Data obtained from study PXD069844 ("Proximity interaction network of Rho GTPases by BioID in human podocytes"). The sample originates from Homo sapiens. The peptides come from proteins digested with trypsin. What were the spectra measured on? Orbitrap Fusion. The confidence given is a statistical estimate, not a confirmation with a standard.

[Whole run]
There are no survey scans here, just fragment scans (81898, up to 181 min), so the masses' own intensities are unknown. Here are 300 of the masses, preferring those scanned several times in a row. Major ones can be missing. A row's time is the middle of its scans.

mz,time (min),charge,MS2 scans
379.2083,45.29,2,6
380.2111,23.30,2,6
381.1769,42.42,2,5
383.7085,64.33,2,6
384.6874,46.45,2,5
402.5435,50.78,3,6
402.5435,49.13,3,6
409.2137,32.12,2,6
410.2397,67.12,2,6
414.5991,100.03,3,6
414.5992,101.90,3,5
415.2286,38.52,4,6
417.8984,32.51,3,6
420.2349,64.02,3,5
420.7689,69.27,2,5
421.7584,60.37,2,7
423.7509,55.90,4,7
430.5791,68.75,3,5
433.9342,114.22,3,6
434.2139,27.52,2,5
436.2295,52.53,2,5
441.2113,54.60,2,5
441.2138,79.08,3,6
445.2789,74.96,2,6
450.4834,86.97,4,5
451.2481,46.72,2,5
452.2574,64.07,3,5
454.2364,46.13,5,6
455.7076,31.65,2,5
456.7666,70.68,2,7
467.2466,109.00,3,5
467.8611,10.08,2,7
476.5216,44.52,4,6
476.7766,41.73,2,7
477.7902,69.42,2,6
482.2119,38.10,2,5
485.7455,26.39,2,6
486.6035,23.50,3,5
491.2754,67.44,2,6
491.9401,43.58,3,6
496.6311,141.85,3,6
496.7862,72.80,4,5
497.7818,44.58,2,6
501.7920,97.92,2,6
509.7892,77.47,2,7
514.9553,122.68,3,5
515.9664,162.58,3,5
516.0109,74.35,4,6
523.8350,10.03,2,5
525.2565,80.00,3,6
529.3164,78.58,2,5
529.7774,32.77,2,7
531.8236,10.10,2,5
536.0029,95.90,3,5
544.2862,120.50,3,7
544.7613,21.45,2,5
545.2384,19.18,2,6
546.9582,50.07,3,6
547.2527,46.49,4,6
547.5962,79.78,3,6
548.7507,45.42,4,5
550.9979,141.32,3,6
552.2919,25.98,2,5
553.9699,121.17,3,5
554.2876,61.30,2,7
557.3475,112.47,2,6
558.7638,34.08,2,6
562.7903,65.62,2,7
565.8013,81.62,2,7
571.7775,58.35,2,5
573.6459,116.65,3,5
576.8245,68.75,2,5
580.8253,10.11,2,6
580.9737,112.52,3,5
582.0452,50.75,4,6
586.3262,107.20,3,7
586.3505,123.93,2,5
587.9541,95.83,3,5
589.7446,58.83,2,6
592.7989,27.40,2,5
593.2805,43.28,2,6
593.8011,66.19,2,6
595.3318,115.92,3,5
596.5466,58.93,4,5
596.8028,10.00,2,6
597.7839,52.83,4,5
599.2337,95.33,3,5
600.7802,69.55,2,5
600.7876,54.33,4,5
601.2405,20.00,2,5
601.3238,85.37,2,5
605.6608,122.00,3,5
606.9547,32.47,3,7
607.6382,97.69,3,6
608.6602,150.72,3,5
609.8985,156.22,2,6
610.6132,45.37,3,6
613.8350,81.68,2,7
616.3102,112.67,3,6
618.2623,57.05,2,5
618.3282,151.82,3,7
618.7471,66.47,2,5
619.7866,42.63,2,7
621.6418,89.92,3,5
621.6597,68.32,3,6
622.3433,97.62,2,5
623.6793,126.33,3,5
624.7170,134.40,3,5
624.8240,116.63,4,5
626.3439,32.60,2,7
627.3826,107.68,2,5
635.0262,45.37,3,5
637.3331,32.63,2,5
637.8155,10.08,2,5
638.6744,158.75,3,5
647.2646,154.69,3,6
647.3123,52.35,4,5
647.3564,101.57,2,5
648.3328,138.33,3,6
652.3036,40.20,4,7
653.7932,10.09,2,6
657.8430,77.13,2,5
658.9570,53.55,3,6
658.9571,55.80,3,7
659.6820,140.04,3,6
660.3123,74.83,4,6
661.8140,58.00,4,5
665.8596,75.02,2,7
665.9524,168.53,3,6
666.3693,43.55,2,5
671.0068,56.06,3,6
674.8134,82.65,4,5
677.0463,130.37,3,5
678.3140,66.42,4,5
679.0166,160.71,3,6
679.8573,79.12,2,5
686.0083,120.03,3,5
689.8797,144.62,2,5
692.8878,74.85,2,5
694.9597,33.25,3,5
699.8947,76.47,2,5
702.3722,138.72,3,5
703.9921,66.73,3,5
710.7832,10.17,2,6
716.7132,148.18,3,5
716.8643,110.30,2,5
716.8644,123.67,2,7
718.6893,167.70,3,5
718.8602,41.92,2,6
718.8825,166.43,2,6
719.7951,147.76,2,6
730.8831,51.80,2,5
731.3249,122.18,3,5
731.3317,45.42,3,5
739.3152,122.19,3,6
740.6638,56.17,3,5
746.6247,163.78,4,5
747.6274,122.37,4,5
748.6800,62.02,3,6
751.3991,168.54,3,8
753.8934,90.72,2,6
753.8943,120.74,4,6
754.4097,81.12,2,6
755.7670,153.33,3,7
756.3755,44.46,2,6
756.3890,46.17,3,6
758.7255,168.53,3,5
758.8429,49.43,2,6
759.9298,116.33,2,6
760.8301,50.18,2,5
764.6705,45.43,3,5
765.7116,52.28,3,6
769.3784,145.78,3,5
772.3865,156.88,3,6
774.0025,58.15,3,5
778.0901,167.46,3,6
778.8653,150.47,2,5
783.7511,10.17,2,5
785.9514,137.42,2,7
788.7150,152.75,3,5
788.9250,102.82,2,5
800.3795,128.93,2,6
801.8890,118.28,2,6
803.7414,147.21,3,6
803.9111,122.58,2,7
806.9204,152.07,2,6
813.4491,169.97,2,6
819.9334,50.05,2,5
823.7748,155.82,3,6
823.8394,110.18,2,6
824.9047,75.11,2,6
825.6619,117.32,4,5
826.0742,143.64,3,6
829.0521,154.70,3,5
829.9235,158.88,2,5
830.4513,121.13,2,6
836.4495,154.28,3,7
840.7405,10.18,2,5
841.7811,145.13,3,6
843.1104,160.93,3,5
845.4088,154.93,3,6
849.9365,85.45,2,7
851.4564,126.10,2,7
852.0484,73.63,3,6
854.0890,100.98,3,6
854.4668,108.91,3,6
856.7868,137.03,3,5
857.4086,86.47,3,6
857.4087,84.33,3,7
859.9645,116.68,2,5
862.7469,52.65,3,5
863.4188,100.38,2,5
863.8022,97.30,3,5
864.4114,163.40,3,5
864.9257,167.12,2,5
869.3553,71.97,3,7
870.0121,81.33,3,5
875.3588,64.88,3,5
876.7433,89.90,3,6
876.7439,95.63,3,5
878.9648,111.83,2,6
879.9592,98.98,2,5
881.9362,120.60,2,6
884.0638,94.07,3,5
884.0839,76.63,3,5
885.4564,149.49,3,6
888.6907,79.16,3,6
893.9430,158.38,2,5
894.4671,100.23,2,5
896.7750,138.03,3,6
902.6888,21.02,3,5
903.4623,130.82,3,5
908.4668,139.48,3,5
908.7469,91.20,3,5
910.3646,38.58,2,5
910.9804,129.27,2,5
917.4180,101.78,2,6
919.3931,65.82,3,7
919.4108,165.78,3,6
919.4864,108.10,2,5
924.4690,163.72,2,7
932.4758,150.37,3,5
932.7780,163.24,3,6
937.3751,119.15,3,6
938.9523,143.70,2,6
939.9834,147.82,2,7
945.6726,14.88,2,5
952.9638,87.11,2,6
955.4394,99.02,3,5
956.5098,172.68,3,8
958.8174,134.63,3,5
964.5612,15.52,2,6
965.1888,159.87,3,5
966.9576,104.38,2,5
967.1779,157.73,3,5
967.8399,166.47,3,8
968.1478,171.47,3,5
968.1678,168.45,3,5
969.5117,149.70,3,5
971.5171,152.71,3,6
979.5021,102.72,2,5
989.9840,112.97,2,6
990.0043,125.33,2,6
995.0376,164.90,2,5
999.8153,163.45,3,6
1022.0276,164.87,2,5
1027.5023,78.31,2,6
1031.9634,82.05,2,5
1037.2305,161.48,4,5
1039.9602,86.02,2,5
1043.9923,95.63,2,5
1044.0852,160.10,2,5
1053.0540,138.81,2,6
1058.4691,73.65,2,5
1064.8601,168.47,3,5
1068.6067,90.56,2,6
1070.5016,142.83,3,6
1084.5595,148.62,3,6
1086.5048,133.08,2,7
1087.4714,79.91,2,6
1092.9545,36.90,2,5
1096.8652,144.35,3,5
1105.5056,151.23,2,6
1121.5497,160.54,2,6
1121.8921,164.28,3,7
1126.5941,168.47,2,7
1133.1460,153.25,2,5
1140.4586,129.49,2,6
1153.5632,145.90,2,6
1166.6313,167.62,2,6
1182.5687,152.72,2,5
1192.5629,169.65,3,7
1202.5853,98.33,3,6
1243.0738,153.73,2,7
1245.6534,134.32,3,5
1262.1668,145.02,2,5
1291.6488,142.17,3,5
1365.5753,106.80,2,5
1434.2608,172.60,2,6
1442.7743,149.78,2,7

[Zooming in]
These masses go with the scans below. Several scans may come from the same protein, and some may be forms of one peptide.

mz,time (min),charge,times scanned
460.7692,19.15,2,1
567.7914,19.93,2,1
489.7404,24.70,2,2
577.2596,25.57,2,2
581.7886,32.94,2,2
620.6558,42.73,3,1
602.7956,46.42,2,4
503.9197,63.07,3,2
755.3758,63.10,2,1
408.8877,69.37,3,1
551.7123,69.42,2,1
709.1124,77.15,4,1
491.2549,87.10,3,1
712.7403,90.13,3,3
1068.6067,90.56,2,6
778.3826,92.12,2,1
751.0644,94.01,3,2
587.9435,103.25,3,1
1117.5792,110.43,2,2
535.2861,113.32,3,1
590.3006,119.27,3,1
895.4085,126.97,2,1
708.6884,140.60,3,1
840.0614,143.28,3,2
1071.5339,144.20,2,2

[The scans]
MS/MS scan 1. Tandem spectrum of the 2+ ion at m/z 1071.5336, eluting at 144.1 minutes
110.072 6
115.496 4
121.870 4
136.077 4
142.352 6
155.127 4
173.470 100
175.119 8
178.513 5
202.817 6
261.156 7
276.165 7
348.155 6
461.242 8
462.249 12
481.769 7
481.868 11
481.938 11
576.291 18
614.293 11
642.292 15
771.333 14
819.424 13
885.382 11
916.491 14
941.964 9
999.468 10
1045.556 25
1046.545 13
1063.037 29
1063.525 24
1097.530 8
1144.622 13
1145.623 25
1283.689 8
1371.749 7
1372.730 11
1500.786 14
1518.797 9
Candidate: IFEDHENLVENLLNWTR, 0.99
Marked peaks:
y1: 175.119
y2: 276.165
y3: 462.249
y4: 576.291
y7: 916.491
y8: 1045.556
y9: 1144.622
y11: 1371.749
y12: 1500.786
y13(2+): 819.424
b2: 261.156
b5: 642.292
b6: 771.333
b7: 885.382
b9: 1097.530
a5: 614.293
prec-NH3(2+): 1063.037
H immonium: 110.072

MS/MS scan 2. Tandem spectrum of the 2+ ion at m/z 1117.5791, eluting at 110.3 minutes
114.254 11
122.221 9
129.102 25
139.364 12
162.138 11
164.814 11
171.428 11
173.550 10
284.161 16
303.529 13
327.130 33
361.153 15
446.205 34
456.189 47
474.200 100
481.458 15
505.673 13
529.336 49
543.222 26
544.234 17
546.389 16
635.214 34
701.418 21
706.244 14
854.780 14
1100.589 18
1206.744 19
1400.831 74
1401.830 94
Candidate: [Gln->pyro-Glu]-QQSFC[Carboxymethyl]AKPPPSPLSPVPSVVK, 0.90
Marked peaks:
y5: 529.336
y14: 1400.831
b3: 327.130
b4: 474.200
b5: 635.214
b6: 706.244
y1-H2O: 129.102
b4-H2O: 456.189
a4: 446.205
internal-SPV: 284.161
internal-C[Carboxymethyl]AK: 361.153
y14 13C: 1401.830

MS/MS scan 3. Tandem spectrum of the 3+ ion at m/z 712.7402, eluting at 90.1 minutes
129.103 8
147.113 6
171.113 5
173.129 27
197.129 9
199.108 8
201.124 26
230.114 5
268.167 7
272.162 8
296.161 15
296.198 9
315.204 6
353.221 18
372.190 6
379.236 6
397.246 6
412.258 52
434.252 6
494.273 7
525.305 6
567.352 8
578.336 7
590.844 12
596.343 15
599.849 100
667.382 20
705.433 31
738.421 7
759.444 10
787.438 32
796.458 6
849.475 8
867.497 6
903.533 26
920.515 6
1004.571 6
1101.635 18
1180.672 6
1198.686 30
Candidate: TVAPVVTQAAPPTPTPPVPPAK, 0.99
Marked peaks:
y1: 147.113
y3: 315.204
y4: 412.258
y7: 705.433
y7(2+): 353.221
y9: 903.533
y10: 1004.571
y11: 1101.635
y12: 1198.686
y12(2+): 599.849
b2: 201.124
b3: 272.162
b6: 567.352
b8: 796.458
b9: 867.497
y1-H2O: 129.103
y12-H2O: 1180.672
y12-H2O(2+): 590.844
b10-H2O: 920.515
a2: 173.129
internal-VA: 171.113
internal-PV: 197.129
internal-PT: 199.108
internal-TQ: 230.114
internal-VAP: 268.167
internal-PPT: 296.161
internal-PVV: 296.198
internal-TQAA: 372.190
internal-PVVT: 397.246
internal-PVVTQ: 525.305
internal-PVVTQA: 596.343

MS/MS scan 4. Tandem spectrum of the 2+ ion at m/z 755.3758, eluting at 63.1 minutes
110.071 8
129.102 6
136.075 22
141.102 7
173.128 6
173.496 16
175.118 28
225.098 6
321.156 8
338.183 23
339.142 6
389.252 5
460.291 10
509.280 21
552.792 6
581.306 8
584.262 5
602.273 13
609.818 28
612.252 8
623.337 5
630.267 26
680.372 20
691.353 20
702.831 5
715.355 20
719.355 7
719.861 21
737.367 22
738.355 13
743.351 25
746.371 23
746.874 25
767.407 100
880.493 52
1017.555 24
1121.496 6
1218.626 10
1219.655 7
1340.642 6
Candidate: AGYGGSHISGYATLR, 0.99
Marked peaks:
y1: 175.118
y3: 389.252
y4: 460.291
y6: 680.372
y7: 767.407
y8: 880.493
y9: 1017.555
y9(2+): 509.280
y10(2+): 552.792
y11(2+): 581.306
y12: 1218.626
y12(2+): 609.818
y13(2+): 691.353
y14(2+): 719.861
b7: 630.267
b8: 743.351
b12: 1121.496
b7-H2O: 612.252
a7: 602.273
a8: 715.355
prec-H2O(2+): 746.371
prec-NH3(2+): 746.874
internal-SH: 225.098
internal-SHI: 338.183
internal-GGSH: 339.142
H immonium: 110.071
Y immonium: 136.075

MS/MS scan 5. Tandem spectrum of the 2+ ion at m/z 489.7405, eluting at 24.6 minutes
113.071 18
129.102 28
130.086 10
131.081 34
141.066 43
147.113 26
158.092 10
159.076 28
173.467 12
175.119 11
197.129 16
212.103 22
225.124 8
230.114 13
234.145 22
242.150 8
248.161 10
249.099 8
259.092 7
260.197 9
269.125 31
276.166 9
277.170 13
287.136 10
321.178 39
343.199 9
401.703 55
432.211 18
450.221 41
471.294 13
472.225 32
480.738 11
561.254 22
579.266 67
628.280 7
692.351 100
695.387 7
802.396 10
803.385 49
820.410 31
Candidate: GTQLEESSK, 0.99
Marked peaks:
y1: 147.113
y2: 234.145
y3: 321.178
y4: 450.221
y5: 579.266
y6: 692.351
y7: 820.410
b2: 159.076
b3: 287.136
y1-H2O: 129.102
y1-NH3: 130.086
y4-H2O: 432.211
y5-H2O: 561.254
y7-H2O: 802.396
y7-NH3: 803.385
y7-H2O(2+): 401.703
b2-H2O: 141.066
b3-H2O: 269.125
a2: 131.081
prec-H2O(2+): 480.738
internal-TQ-H2O: 212.103
internal-TQ: 230.114
internal-QL: 242.150
internal-EE: 259.092
internal-TQL: 343.199

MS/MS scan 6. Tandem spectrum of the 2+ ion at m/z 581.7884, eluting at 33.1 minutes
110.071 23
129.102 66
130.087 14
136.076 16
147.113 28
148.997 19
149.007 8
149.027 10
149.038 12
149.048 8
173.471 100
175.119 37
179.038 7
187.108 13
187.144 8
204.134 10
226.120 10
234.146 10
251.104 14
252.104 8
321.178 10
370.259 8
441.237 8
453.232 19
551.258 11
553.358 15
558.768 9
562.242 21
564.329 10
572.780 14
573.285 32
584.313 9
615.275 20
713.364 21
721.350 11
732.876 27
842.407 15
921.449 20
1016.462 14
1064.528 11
Against scan 5, the neutral mass is about 184.10 Da heavier. Shared peaks include scan 5's y1, y2 and y3.
Candidate: [Formyl]-RGTQLEESSK, 0.60; or RGT[Formyl]QLEESSK, 0.15
The site of the modification is ambiguous.
Marked peaks, assuming the first:
y1: 147.113
y2: 234.146
y3: 321.178
y8: 921.449
b5: 584.313
b6: 713.364
b7: 842.407
b9: 1016.462
y1-H2O: 129.102
y1-NH3: 130.087
y5-NH3: 562.242
prec-H2O(2+): 572.780
prec-NH3(2+): 573.285

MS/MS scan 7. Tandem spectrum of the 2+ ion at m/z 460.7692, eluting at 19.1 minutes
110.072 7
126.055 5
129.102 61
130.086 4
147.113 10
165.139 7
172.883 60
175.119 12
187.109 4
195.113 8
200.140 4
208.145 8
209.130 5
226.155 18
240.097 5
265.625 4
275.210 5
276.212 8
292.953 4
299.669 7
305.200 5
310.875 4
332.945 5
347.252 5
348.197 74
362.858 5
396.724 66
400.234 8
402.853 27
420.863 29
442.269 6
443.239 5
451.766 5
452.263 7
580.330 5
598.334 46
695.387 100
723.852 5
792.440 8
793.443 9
Candidate: KPPPTPQR, 0.99
Marked peaks:
y1: 175.119
y3: 400.234
y5: 598.334
y5(2+): 299.669
y6: 695.387
y6(2+): 348.197
y7: 792.440
y7(2+): 396.724
b2: 226.155
b2-H2O: 208.145
b2-NH3: 209.130
b3-H2O: 305.200
prec-H2O(2+): 451.766
prec-NH3(2+): 452.263
internal-PP: 195.113

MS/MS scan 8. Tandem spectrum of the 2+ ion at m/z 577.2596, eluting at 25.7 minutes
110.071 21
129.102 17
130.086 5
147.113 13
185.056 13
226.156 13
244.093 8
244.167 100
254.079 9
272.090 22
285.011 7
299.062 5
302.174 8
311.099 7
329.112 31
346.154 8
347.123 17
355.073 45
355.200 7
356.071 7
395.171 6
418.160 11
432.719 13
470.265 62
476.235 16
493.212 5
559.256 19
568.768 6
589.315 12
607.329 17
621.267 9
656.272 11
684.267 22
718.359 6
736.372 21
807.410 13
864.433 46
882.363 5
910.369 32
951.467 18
Candidate: [Formyl]-SSSGAEHPEPK, 0.90
Marked peaks:
y1: 147.113
y2: 244.167
y4: 470.265
y5: 607.329
y6: 736.372
y7: 807.410
y8: 864.433
y8(2+): 432.719
y9: 951.467
y9(2+): 476.235
b4: 347.123
b5: 418.160
b7: 684.267
b9: 910.369
y1-H2O: 129.102
y1-NH3: 130.086
y2-H2O: 226.156
y3-H2O: 355.200
y5-H2O: 589.315
y6-H2O: 718.359
b2-H2O: 185.056
b3-H2O: 272.090
b4-H2O: 329.112
a7: 656.272
a9: 882.363
internal-GAEH: 395.171
internal-EHPE: 493.212
H immonium: 110.071

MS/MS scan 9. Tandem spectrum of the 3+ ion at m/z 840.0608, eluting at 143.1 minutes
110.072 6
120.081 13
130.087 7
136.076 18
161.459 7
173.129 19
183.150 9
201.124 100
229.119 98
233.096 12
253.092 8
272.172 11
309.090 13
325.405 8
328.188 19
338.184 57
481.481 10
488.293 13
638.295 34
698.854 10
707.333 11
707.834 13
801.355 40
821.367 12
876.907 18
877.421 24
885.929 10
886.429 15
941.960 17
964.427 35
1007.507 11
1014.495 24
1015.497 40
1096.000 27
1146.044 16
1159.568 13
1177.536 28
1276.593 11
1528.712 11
Candidate: DLVC[Carboxymethyl]FLQLDHVNVYYGQDYR, 0.99
Marked peaks:
y2: 338.184
y5: 638.295
y6: 801.355
y7: 964.427
y9: 1177.536
y10: 1276.593
y11(2+): 707.333
y12: 1528.712
y15(2+): 941.960
y16(2+): 1015.497
y17(2+): 1096.000
b2: 229.119
b3: 328.188
b7: 877.421
y14-NH3(2+): 876.907
a2: 201.124
internal-DH: 253.092
internal-C[Carboxymethyl]F: 309.090
H immonium: 110.072
F immonium: 120.081
Y immonium: 136.076
y11(2+) 13C: 707.834

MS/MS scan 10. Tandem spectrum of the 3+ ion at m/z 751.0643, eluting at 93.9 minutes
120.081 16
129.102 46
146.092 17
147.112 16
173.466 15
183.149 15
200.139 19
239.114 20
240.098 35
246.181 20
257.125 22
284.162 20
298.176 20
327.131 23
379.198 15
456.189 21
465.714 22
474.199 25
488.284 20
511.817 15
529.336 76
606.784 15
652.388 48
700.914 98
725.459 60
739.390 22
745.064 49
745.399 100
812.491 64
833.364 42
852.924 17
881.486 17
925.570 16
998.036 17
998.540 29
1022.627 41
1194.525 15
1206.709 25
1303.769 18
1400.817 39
Candidate: QQSFC[Carboxymethyl]AKPPPSPLSPVPSVVK, 0.99
Marked peaks:
y1: 147.112
y2: 246.181
y5: 529.336
y7: 725.459
y8: 812.491
y9: 925.570
y10: 1022.627
y10(2+): 511.817
y12: 1206.709
y13: 1303.769
y13(2+): 652.388
y14: 1400.817
y14(2+): 700.914
y19(2+): 998.036
b2: 257.125
y1-H2O: 129.102
b2-H2O: 239.114
b2-NH3: 240.098
b3-NH3: 327.131
b4-NH3: 474.199
b7-H2O: 833.364
b8-H2O(2+): 465.714
b16-H2O(2+): 852.924
prec-H2O(3+): 745.064
prec-NH3(3+): 745.399
internal-AK: 200.139
internal-SPV: 284.162
internal-SPL: 298.176
internal-PPPS: 379.198
F immonium: 120.081
y19(2+) 13C: 998.540

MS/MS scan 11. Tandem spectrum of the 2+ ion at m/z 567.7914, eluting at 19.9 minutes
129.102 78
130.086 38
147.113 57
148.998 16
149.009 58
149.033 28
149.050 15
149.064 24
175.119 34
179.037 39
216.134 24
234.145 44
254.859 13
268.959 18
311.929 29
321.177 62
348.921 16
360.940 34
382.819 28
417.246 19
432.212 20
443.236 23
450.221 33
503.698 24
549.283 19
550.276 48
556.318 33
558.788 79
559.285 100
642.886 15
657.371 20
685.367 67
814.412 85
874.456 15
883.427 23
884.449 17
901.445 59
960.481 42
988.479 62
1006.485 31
Relative to scan 5, the neutral mass is about 156.10 Da heavier. The peaks in common include scan 5's y1, y2, y3 and y4. Shifted by that mass: scan 5's b3 to 443.236 (b4 here).
Candidate: RGTQLEESSK, 0.99
Marked peaks:
y1: 147.113
y2: 234.145
y3: 321.177
y4: 450.221
b4: 443.236
b5: 556.318
b6: 685.367
b7: 814.412
b8: 901.445
b9: 988.479
y1-H2O: 129.102
y1-NH3: 130.086
y2-H2O: 216.134
y4-H2O: 432.212
y9-H2O: 960.481
b8-H2O: 883.427
a6: 657.371
prec-H2O(2+): 558.788
prec-NH3(2+): 559.285

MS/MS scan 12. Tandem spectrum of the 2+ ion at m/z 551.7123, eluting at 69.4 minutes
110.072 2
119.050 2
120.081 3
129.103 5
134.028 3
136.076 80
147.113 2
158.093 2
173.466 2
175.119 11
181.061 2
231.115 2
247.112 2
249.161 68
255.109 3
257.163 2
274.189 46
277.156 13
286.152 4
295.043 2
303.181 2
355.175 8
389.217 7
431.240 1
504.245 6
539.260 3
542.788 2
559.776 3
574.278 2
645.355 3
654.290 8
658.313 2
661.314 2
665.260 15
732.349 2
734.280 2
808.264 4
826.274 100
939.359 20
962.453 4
Candidate: YLC[Carboxymethyl]C[Carboxymethyl]DDVR, 0.99
Marked peaks:
y1: 175.119
y2: 274.189
y3: 389.217
y4: 504.245
y5: 665.260
y6: 826.274
y7: 939.359
b2: 277.156
y1-NH3: 158.093
y2-NH3: 257.163
y6-H2O: 808.264
a2: 249.161
Y immonium: 136.076

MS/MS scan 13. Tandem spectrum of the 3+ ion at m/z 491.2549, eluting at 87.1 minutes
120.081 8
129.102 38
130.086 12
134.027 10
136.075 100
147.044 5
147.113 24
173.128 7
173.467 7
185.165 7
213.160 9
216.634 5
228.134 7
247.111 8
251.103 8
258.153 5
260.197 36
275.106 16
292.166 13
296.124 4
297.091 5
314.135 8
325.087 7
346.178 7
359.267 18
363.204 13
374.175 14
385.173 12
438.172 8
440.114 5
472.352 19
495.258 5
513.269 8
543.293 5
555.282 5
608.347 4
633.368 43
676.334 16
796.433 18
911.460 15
Candidate: YKAPTDYC[Carboxymethyl]LVLK, 0.99
Marked peaks:
y1: 147.113
y2: 260.197
y3: 359.267
y4: 472.352
y5: 633.368
y6: 796.433
y7: 911.460
y9(2+): 555.282
b2: 292.166
b3: 363.204
b6: 676.334
y1-H2O: 129.102
y1-NH3: 130.086
b3-NH3: 346.178
b5-H2O: 543.293
internal-LV-CO: 185.165
internal-LV: 213.160
internal-C[Carboxymethyl]L-CO: 247.111
internal-C[Carboxymethyl]L: 275.106
internal-PTD-H2O: 296.124
internal-YC[Carboxymethyl]-CO: 297.091
internal-PTD: 314.135
internal-YC[Carboxymethyl]: 325.087
internal-C[Carboxymethyl]LV: 374.175
internal-APTD: 385.173
internal-YC[Carboxymethyl]L: 438.172
internal-DYC[Carboxymethyl]: 440.114
Y immonium: 136.075

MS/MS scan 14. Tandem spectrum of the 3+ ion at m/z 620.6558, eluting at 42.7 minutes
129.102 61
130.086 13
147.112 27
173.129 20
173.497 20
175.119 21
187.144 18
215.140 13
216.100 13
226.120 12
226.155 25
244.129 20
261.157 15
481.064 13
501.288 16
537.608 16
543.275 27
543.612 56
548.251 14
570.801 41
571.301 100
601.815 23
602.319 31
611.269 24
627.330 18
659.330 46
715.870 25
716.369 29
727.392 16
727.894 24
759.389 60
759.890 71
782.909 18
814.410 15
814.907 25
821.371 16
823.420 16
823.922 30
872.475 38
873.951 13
Candidate: LTQSLDSDKPM[Oxidation]EPVKR, 0.99
Marked peaks:
y1: 175.119
y7: 872.475
y10(2+): 601.815
y11(2+): 659.330
y12(2+): 715.870
y13(2+): 759.389
y14(2+): 823.420
y15(2+): 873.951
b2: 215.140
b10(2+): 543.275
y11-CH4SO(2+): 627.330
y13-CH4SO(2+): 727.392
y14-H2O(2+): 814.410
y14-NH3(2+): 814.907
a2: 187.144
y10(2+) 13C: 602.319
y12(2+) 13C: 716.369
y13-CH4SO(2+) 13C: 727.894
y13(2+) 13C: 759.890
y14(2+) 13C: 823.922

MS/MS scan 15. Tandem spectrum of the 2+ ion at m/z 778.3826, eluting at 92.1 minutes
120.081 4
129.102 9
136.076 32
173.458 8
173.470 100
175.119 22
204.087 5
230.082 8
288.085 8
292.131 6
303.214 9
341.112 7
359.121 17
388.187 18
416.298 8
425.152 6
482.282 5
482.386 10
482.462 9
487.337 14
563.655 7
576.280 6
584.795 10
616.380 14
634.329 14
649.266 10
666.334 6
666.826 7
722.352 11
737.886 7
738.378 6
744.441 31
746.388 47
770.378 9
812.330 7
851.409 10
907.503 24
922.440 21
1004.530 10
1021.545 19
Candidate: [Gln->pyro-Glu]-QLYM[Oxidation]NYQEALKR, 0.99
Marked peaks:
y1: 175.119
y2: 303.214
y3: 416.298
y4: 487.337
y5: 616.380
y6: 744.441
y7: 907.503
y8: 1021.545
y9(2+): 584.795
b3: 388.187
b5: 649.266
b6: 812.330
y9-NH3(2+): 576.280
prec-CH4SO(2+): 746.388
internal-YQ: 292.131
internal-YM[Oxidation]N: 425.152
Y immonium: 136.076

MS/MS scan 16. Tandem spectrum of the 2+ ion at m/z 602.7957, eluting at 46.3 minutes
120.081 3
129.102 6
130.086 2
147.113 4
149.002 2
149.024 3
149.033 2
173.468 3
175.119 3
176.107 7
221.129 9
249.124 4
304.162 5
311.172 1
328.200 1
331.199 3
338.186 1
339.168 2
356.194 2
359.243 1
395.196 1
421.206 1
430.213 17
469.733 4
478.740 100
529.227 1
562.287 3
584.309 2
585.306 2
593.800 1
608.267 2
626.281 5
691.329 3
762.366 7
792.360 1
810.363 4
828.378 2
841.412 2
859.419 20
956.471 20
Candidate: FTPPAESGSPSK, 0.99
Marked peaks:
y1: 147.113
y3: 331.199
y6: 562.287
y7: 691.329
y8: 762.366
y9: 859.419
y9(2+): 430.213
y10: 956.471
y10(2+): 478.740
b2: 249.124
y1-H2O: 129.102
y1-NH3: 130.086
y9-H2O: 841.412
y9-H2O(2+): 421.206
y10-H2O(2+): 469.733
a2: 221.129
internal-PPAE: 395.196
internal-PAESGS: 529.227
F immonium: 120.081

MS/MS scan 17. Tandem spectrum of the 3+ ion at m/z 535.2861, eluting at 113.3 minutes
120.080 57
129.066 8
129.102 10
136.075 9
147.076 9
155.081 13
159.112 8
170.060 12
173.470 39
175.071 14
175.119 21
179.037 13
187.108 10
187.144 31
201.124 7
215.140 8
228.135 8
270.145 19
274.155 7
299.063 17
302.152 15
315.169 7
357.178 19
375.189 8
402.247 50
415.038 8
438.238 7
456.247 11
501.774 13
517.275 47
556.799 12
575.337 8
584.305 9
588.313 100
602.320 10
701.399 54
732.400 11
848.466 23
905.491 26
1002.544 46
Candidate: SSLSVQPGFLADLNR, 0.99
Marked peaks:
y1: 175.119
y3: 402.247
y4: 517.275
y5: 588.313
y6: 701.399
y7: 848.466
y8: 905.491
y9: 1002.544
y9(2+): 501.774
b2: 175.071
b4: 375.189
b6: 602.320
y10-H2O(2+): 556.799
b3-H2O: 270.145
b4-H2O: 357.178
b5-H2O: 456.247
b6-H2O: 584.305
a2: 147.076
internal-PG: 155.081
internal-SV-CO: 159.112
internal-SV: 187.108
internal-SL: 201.124
internal-VQ: 228.135
internal-PGF: 302.152
internal-SVQ: 315.169
F immonium: 120.080

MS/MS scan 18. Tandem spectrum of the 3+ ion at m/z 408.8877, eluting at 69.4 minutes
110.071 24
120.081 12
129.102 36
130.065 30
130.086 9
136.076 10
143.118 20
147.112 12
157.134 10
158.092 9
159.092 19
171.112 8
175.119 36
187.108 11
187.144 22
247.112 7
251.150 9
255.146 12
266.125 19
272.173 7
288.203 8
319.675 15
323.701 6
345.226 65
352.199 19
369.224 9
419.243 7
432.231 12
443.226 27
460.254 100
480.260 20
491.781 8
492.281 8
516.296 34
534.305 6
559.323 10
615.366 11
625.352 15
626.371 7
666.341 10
Candidate: TLHQWVN[Deamidated]GIR, 0.99
Marked peaks:
y1: 175.119
y2: 288.203
y3: 345.226
y4: 460.254
y5: 559.323
b3: 352.199
b4: 480.260
b5: 666.341
y1-NH3: 158.092
y4-NH3: 443.226
a2: 187.144
internal-GI-CO: 143.118
internal-GI: 171.112
internal-LH: 251.150
internal-HQ: 266.125
H immonium: 110.071
W immonium: 159.092

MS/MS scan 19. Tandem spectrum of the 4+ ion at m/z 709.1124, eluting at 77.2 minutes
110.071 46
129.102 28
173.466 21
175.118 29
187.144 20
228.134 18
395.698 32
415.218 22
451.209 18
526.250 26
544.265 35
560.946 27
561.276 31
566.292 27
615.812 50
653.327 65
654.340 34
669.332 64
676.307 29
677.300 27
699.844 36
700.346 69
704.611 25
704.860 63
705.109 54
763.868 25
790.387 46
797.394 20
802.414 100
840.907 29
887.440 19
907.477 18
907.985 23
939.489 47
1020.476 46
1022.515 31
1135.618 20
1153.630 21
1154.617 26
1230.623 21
Candidate: VTRPQELDLTHQGQPITEHSYLDR, 0.90
Marked peaks:
y1: 175.118
y4: 566.292
y5: 653.327
y6: 790.387
y6(2+): 395.698
y8: 1020.476
y10: 1230.623
y10(2+): 615.812
y14(2+): 840.907
y14(3+): 560.946
b8: 939.489
b10: 1153.630
b14(2+): 802.414
b16(2+): 907.477
b18(2+): 1022.515
y7-H2O(2+): 451.209
y12-NH3(2+): 699.844
y13-NH3(2+): 763.868
b10-H2O: 1135.618
prec-H2O(4+): 704.611
prec-NH3(4+): 704.860
H immonium: 110.071
y14(3+) 13C: 561.276
prec-NH3(4+) 13C: 705.109
b16(2+) 13C: 907.985

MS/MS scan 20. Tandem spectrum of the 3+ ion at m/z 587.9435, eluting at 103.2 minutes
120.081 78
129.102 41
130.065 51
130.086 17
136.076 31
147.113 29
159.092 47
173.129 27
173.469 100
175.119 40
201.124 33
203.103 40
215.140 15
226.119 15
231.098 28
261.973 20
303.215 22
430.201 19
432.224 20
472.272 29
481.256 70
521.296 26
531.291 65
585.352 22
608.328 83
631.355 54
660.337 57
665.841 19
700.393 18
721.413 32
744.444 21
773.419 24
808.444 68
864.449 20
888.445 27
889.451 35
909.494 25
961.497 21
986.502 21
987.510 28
Candidate: TESAYDWTSLSSSSIK, 0.90
Marked peaks:
y1: 147.113
y5: 521.296
y6: 608.328
y7: 721.413
y8: 808.444
y9: 909.494
b2: 231.098
y1-H2O: 129.102
y1-NH3: 130.086
a2: 203.103
Y immonium: 136.076
W immonium: 159.092
Another precursor seems to contribute: LPQFVQSADLEVQER (3+, m/z 586.97): y1 175.119, y3 432.224, y4 531.291, y5 660.337, y6 773.419, y7 888.445, b9 986.502

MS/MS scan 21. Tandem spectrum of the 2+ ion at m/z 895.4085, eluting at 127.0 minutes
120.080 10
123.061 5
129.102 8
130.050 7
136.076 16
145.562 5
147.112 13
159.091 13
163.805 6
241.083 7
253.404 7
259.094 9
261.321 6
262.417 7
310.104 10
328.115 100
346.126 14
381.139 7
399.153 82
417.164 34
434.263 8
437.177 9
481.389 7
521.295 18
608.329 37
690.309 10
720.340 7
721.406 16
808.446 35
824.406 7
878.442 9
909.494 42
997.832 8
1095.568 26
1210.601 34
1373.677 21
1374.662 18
Relative to scan 20, this peptide measures about 27.99 Da heavier. Shared peaks include that scan's y1, y5, y6, y7, y8 and y9. Shifted by that mass: that scan's b2 to 259.094.
Candidate: [Formyl]-TESAYDWTSLSSSSIK, 0.90
Marked peaks:
y1: 147.112
y4: 434.263
y5: 521.295
y6: 608.329
y7: 721.406
y8: 808.446
y9: 909.494
y10: 1095.568
y11: 1210.601
y12: 1373.677
b1: 130.050
b2: 259.094
b3: 346.126
b4: 417.164
y1-H2O: 129.102
b2-H2O: 241.083
b3-H2O: 328.115
b4-H2O: 399.153
Y immonium: 136.076
W immonium: 159.091

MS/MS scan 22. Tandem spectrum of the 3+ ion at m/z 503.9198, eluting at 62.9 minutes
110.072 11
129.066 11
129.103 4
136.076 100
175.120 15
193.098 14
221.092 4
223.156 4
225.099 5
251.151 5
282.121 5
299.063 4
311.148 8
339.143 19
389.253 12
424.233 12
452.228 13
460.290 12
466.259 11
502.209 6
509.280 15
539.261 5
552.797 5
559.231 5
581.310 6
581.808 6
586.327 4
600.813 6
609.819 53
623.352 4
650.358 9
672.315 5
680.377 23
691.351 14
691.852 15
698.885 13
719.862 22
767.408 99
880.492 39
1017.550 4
The same neutral mass as scan 4, in a different charge state and at about the same time. Shared peaks include that scan's y8, y9, y9(2+), y10(2+), y11(2+), y12(2+), y13(2+) and y14(2+).
Candidate: AGYGGSHISGYATLR, 0.99
Marked peaks:
y1: 175.120
y3: 389.253
y4: 460.290
y5: 623.352
y6: 680.377
y7: 767.408
y8: 880.492
y9: 1017.550
y9(2+): 509.280
y10(2+): 552.797
y11(2+): 581.310
y12(2+): 609.819
y13(2+): 691.351
y14(2+): 719.862
b2: 129.066
y12-H2O(2+): 600.813
internal-GY-CO: 193.098
internal-GY: 221.092
internal-HI-CO: 223.156
internal-SH: 225.099
internal-HI: 251.151
internal-GSH: 282.121
internal-GGSH: 339.143
H immonium: 110.072
Y immonium: 136.076
y11(2+) 13C: 581.808
y13(2+) 13C: 691.852

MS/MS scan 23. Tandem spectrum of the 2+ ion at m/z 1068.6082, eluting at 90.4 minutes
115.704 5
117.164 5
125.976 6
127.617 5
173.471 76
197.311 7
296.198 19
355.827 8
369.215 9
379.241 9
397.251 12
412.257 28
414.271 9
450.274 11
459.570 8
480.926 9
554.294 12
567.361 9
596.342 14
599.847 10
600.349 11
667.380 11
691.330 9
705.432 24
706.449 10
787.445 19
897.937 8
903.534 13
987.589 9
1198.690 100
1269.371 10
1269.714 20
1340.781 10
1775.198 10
Same neutral mass as scan 3, at another charge and at about the same time. The peaks in common include that scan's y4, y7, y9, y12 and y12(2+).
Candidate: TVAPVVTQAAPPTPTPPVPPAK, 0.90
Marked peaks:
y4: 412.257
y7: 705.432
y9: 903.534
y12: 1198.690
y12(2+): 599.847
y13: 1269.714
b4: 369.215
b5-H2O: 450.274
internal-PVV: 296.198
internal-PVVTQA: 596.342
y12(2+) 13C: 600.349

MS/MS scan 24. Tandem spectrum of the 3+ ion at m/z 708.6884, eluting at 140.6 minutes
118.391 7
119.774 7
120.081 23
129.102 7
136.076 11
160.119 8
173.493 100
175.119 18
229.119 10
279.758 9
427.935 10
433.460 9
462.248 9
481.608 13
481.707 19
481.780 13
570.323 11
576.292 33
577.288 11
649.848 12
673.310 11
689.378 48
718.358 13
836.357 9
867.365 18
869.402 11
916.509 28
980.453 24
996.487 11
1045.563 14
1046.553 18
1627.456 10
Candidate: IFED[Dehydrated]HENLVENLLNWTR, 0.45; or IFE[Dehydrated]DHENLVENLLNWTR, 0.20; or IFEDHE[Dehydrated]NLVENLLNWTR, 0.20
The site of the modification is ambiguous.
Marked peaks, assuming the first:
y1: 175.119
y3: 462.248
y4: 576.292
y5: 689.378
y7: 916.509
y8: 1045.563
b7: 867.365
b8: 980.453
b12(2+): 718.358
internal-VE: 229.119
F immonium: 120.081

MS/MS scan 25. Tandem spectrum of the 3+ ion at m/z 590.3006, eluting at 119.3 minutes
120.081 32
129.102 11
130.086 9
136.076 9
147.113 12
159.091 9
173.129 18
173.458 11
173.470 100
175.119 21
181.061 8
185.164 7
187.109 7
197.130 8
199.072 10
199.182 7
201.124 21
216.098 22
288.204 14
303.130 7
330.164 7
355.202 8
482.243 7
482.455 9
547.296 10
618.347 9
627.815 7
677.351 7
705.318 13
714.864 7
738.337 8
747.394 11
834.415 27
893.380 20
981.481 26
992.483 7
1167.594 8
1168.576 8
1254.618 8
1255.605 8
Candidate: SQSIVSSVFSEAWK[Carboxymethyl]R, 0.75
Marked peaks:
y1: 175.119
y3: 547.296
y4: 618.347
y5: 747.394
y6: 834.415
y7: 981.481
y9: 1167.594
y10: 1254.618
y10(2+): 627.815
y11(2+): 677.351
b2: 216.098
b3: 303.130
y7-H2O(2+): 482.243
b2-NH3: 199.072
F immonium: 120.081
W immonium: 159.091

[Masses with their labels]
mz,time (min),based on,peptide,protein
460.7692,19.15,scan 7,KPPPTPQR,RAPH1
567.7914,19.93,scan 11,RGTQLEESSK,RAPH1
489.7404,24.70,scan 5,GTQLEESSK,RAPH1
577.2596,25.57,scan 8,[Formyl]-SSSGAEHPEPK,RAPH1
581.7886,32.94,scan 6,[Formyl]-RGTQLEESSK (uncertain),"RAPH1, if the peptide is right"
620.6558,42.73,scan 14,LTQSLDSDKPM[Oxidation]EPVKR,RAPH1
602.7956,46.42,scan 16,FTPPAESGSPSK,RAPH1
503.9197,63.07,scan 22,AGYGGSHISGYATLR,RAPH1
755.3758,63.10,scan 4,AGYGGSHISGYATLR,RAPH1
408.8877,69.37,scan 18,TLHQWVN[Deamidated]GIR,RAPH1
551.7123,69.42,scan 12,YLC[Carboxymethyl]C[Carboxymethyl]DDVR,RAPH1
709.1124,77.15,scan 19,VTRPQELDLTHQGQPITEHSYLDR,a variant or close relative of RAPH1
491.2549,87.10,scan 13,YKAPTDYC[Carboxymethyl]LVLK,RAPH1
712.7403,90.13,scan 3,TVAPVVTQAAPPTPTPPVPPAK,RAPH1
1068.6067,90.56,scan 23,TVAPVVTQAAPPTPTPPVPPAK,RAPH1
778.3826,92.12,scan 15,[Gln->pyro-Glu]-QLYM[Oxidation]NYQEALKR,RAPH1
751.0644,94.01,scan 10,QQSFC[Carboxymethyl]AKPPPSPLSPVPSVVK,RAPH1
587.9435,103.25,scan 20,TESAYDWTSLSSSSIK,RAPH1
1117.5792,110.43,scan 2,[Gln->pyro-Glu]-QQSFC[Carboxymethyl]AKPPPSPLSPVPSVVK,RAPH1
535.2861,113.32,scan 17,SSLSVQPGFLADLNR,RAPH1
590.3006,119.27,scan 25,SQSIVSSVFSEAWK[Carboxymethyl]R (uncertain),"RAPH1, if the peptide is right"
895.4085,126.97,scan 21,[Formyl]-TESAYDWTSLSSSSIK,RAPH1
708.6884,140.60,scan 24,IFED[Dehydrated]HENLVENLLNWTR (site uncertain),RAPH1
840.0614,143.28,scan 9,DLVC[Carboxymethyl]FLQLDHVNVYYGQDYR,RAPH1
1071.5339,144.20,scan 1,IFEDHENLVENLLNWTR,RAPH1

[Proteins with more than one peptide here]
- Scans 1, 2, 3, 4, 5, 7, 8, 9, 10, 11, 12, 13, 14, 15, 16, 17, 18, 19, 20, 21, 22, 23 and 24: 18 peptides of Ras-associated and pleckstrin homology domains-containing protein 1 (RAPH1, Q70E73) or of its close relatives. Scans 6 and 25 may belong here too.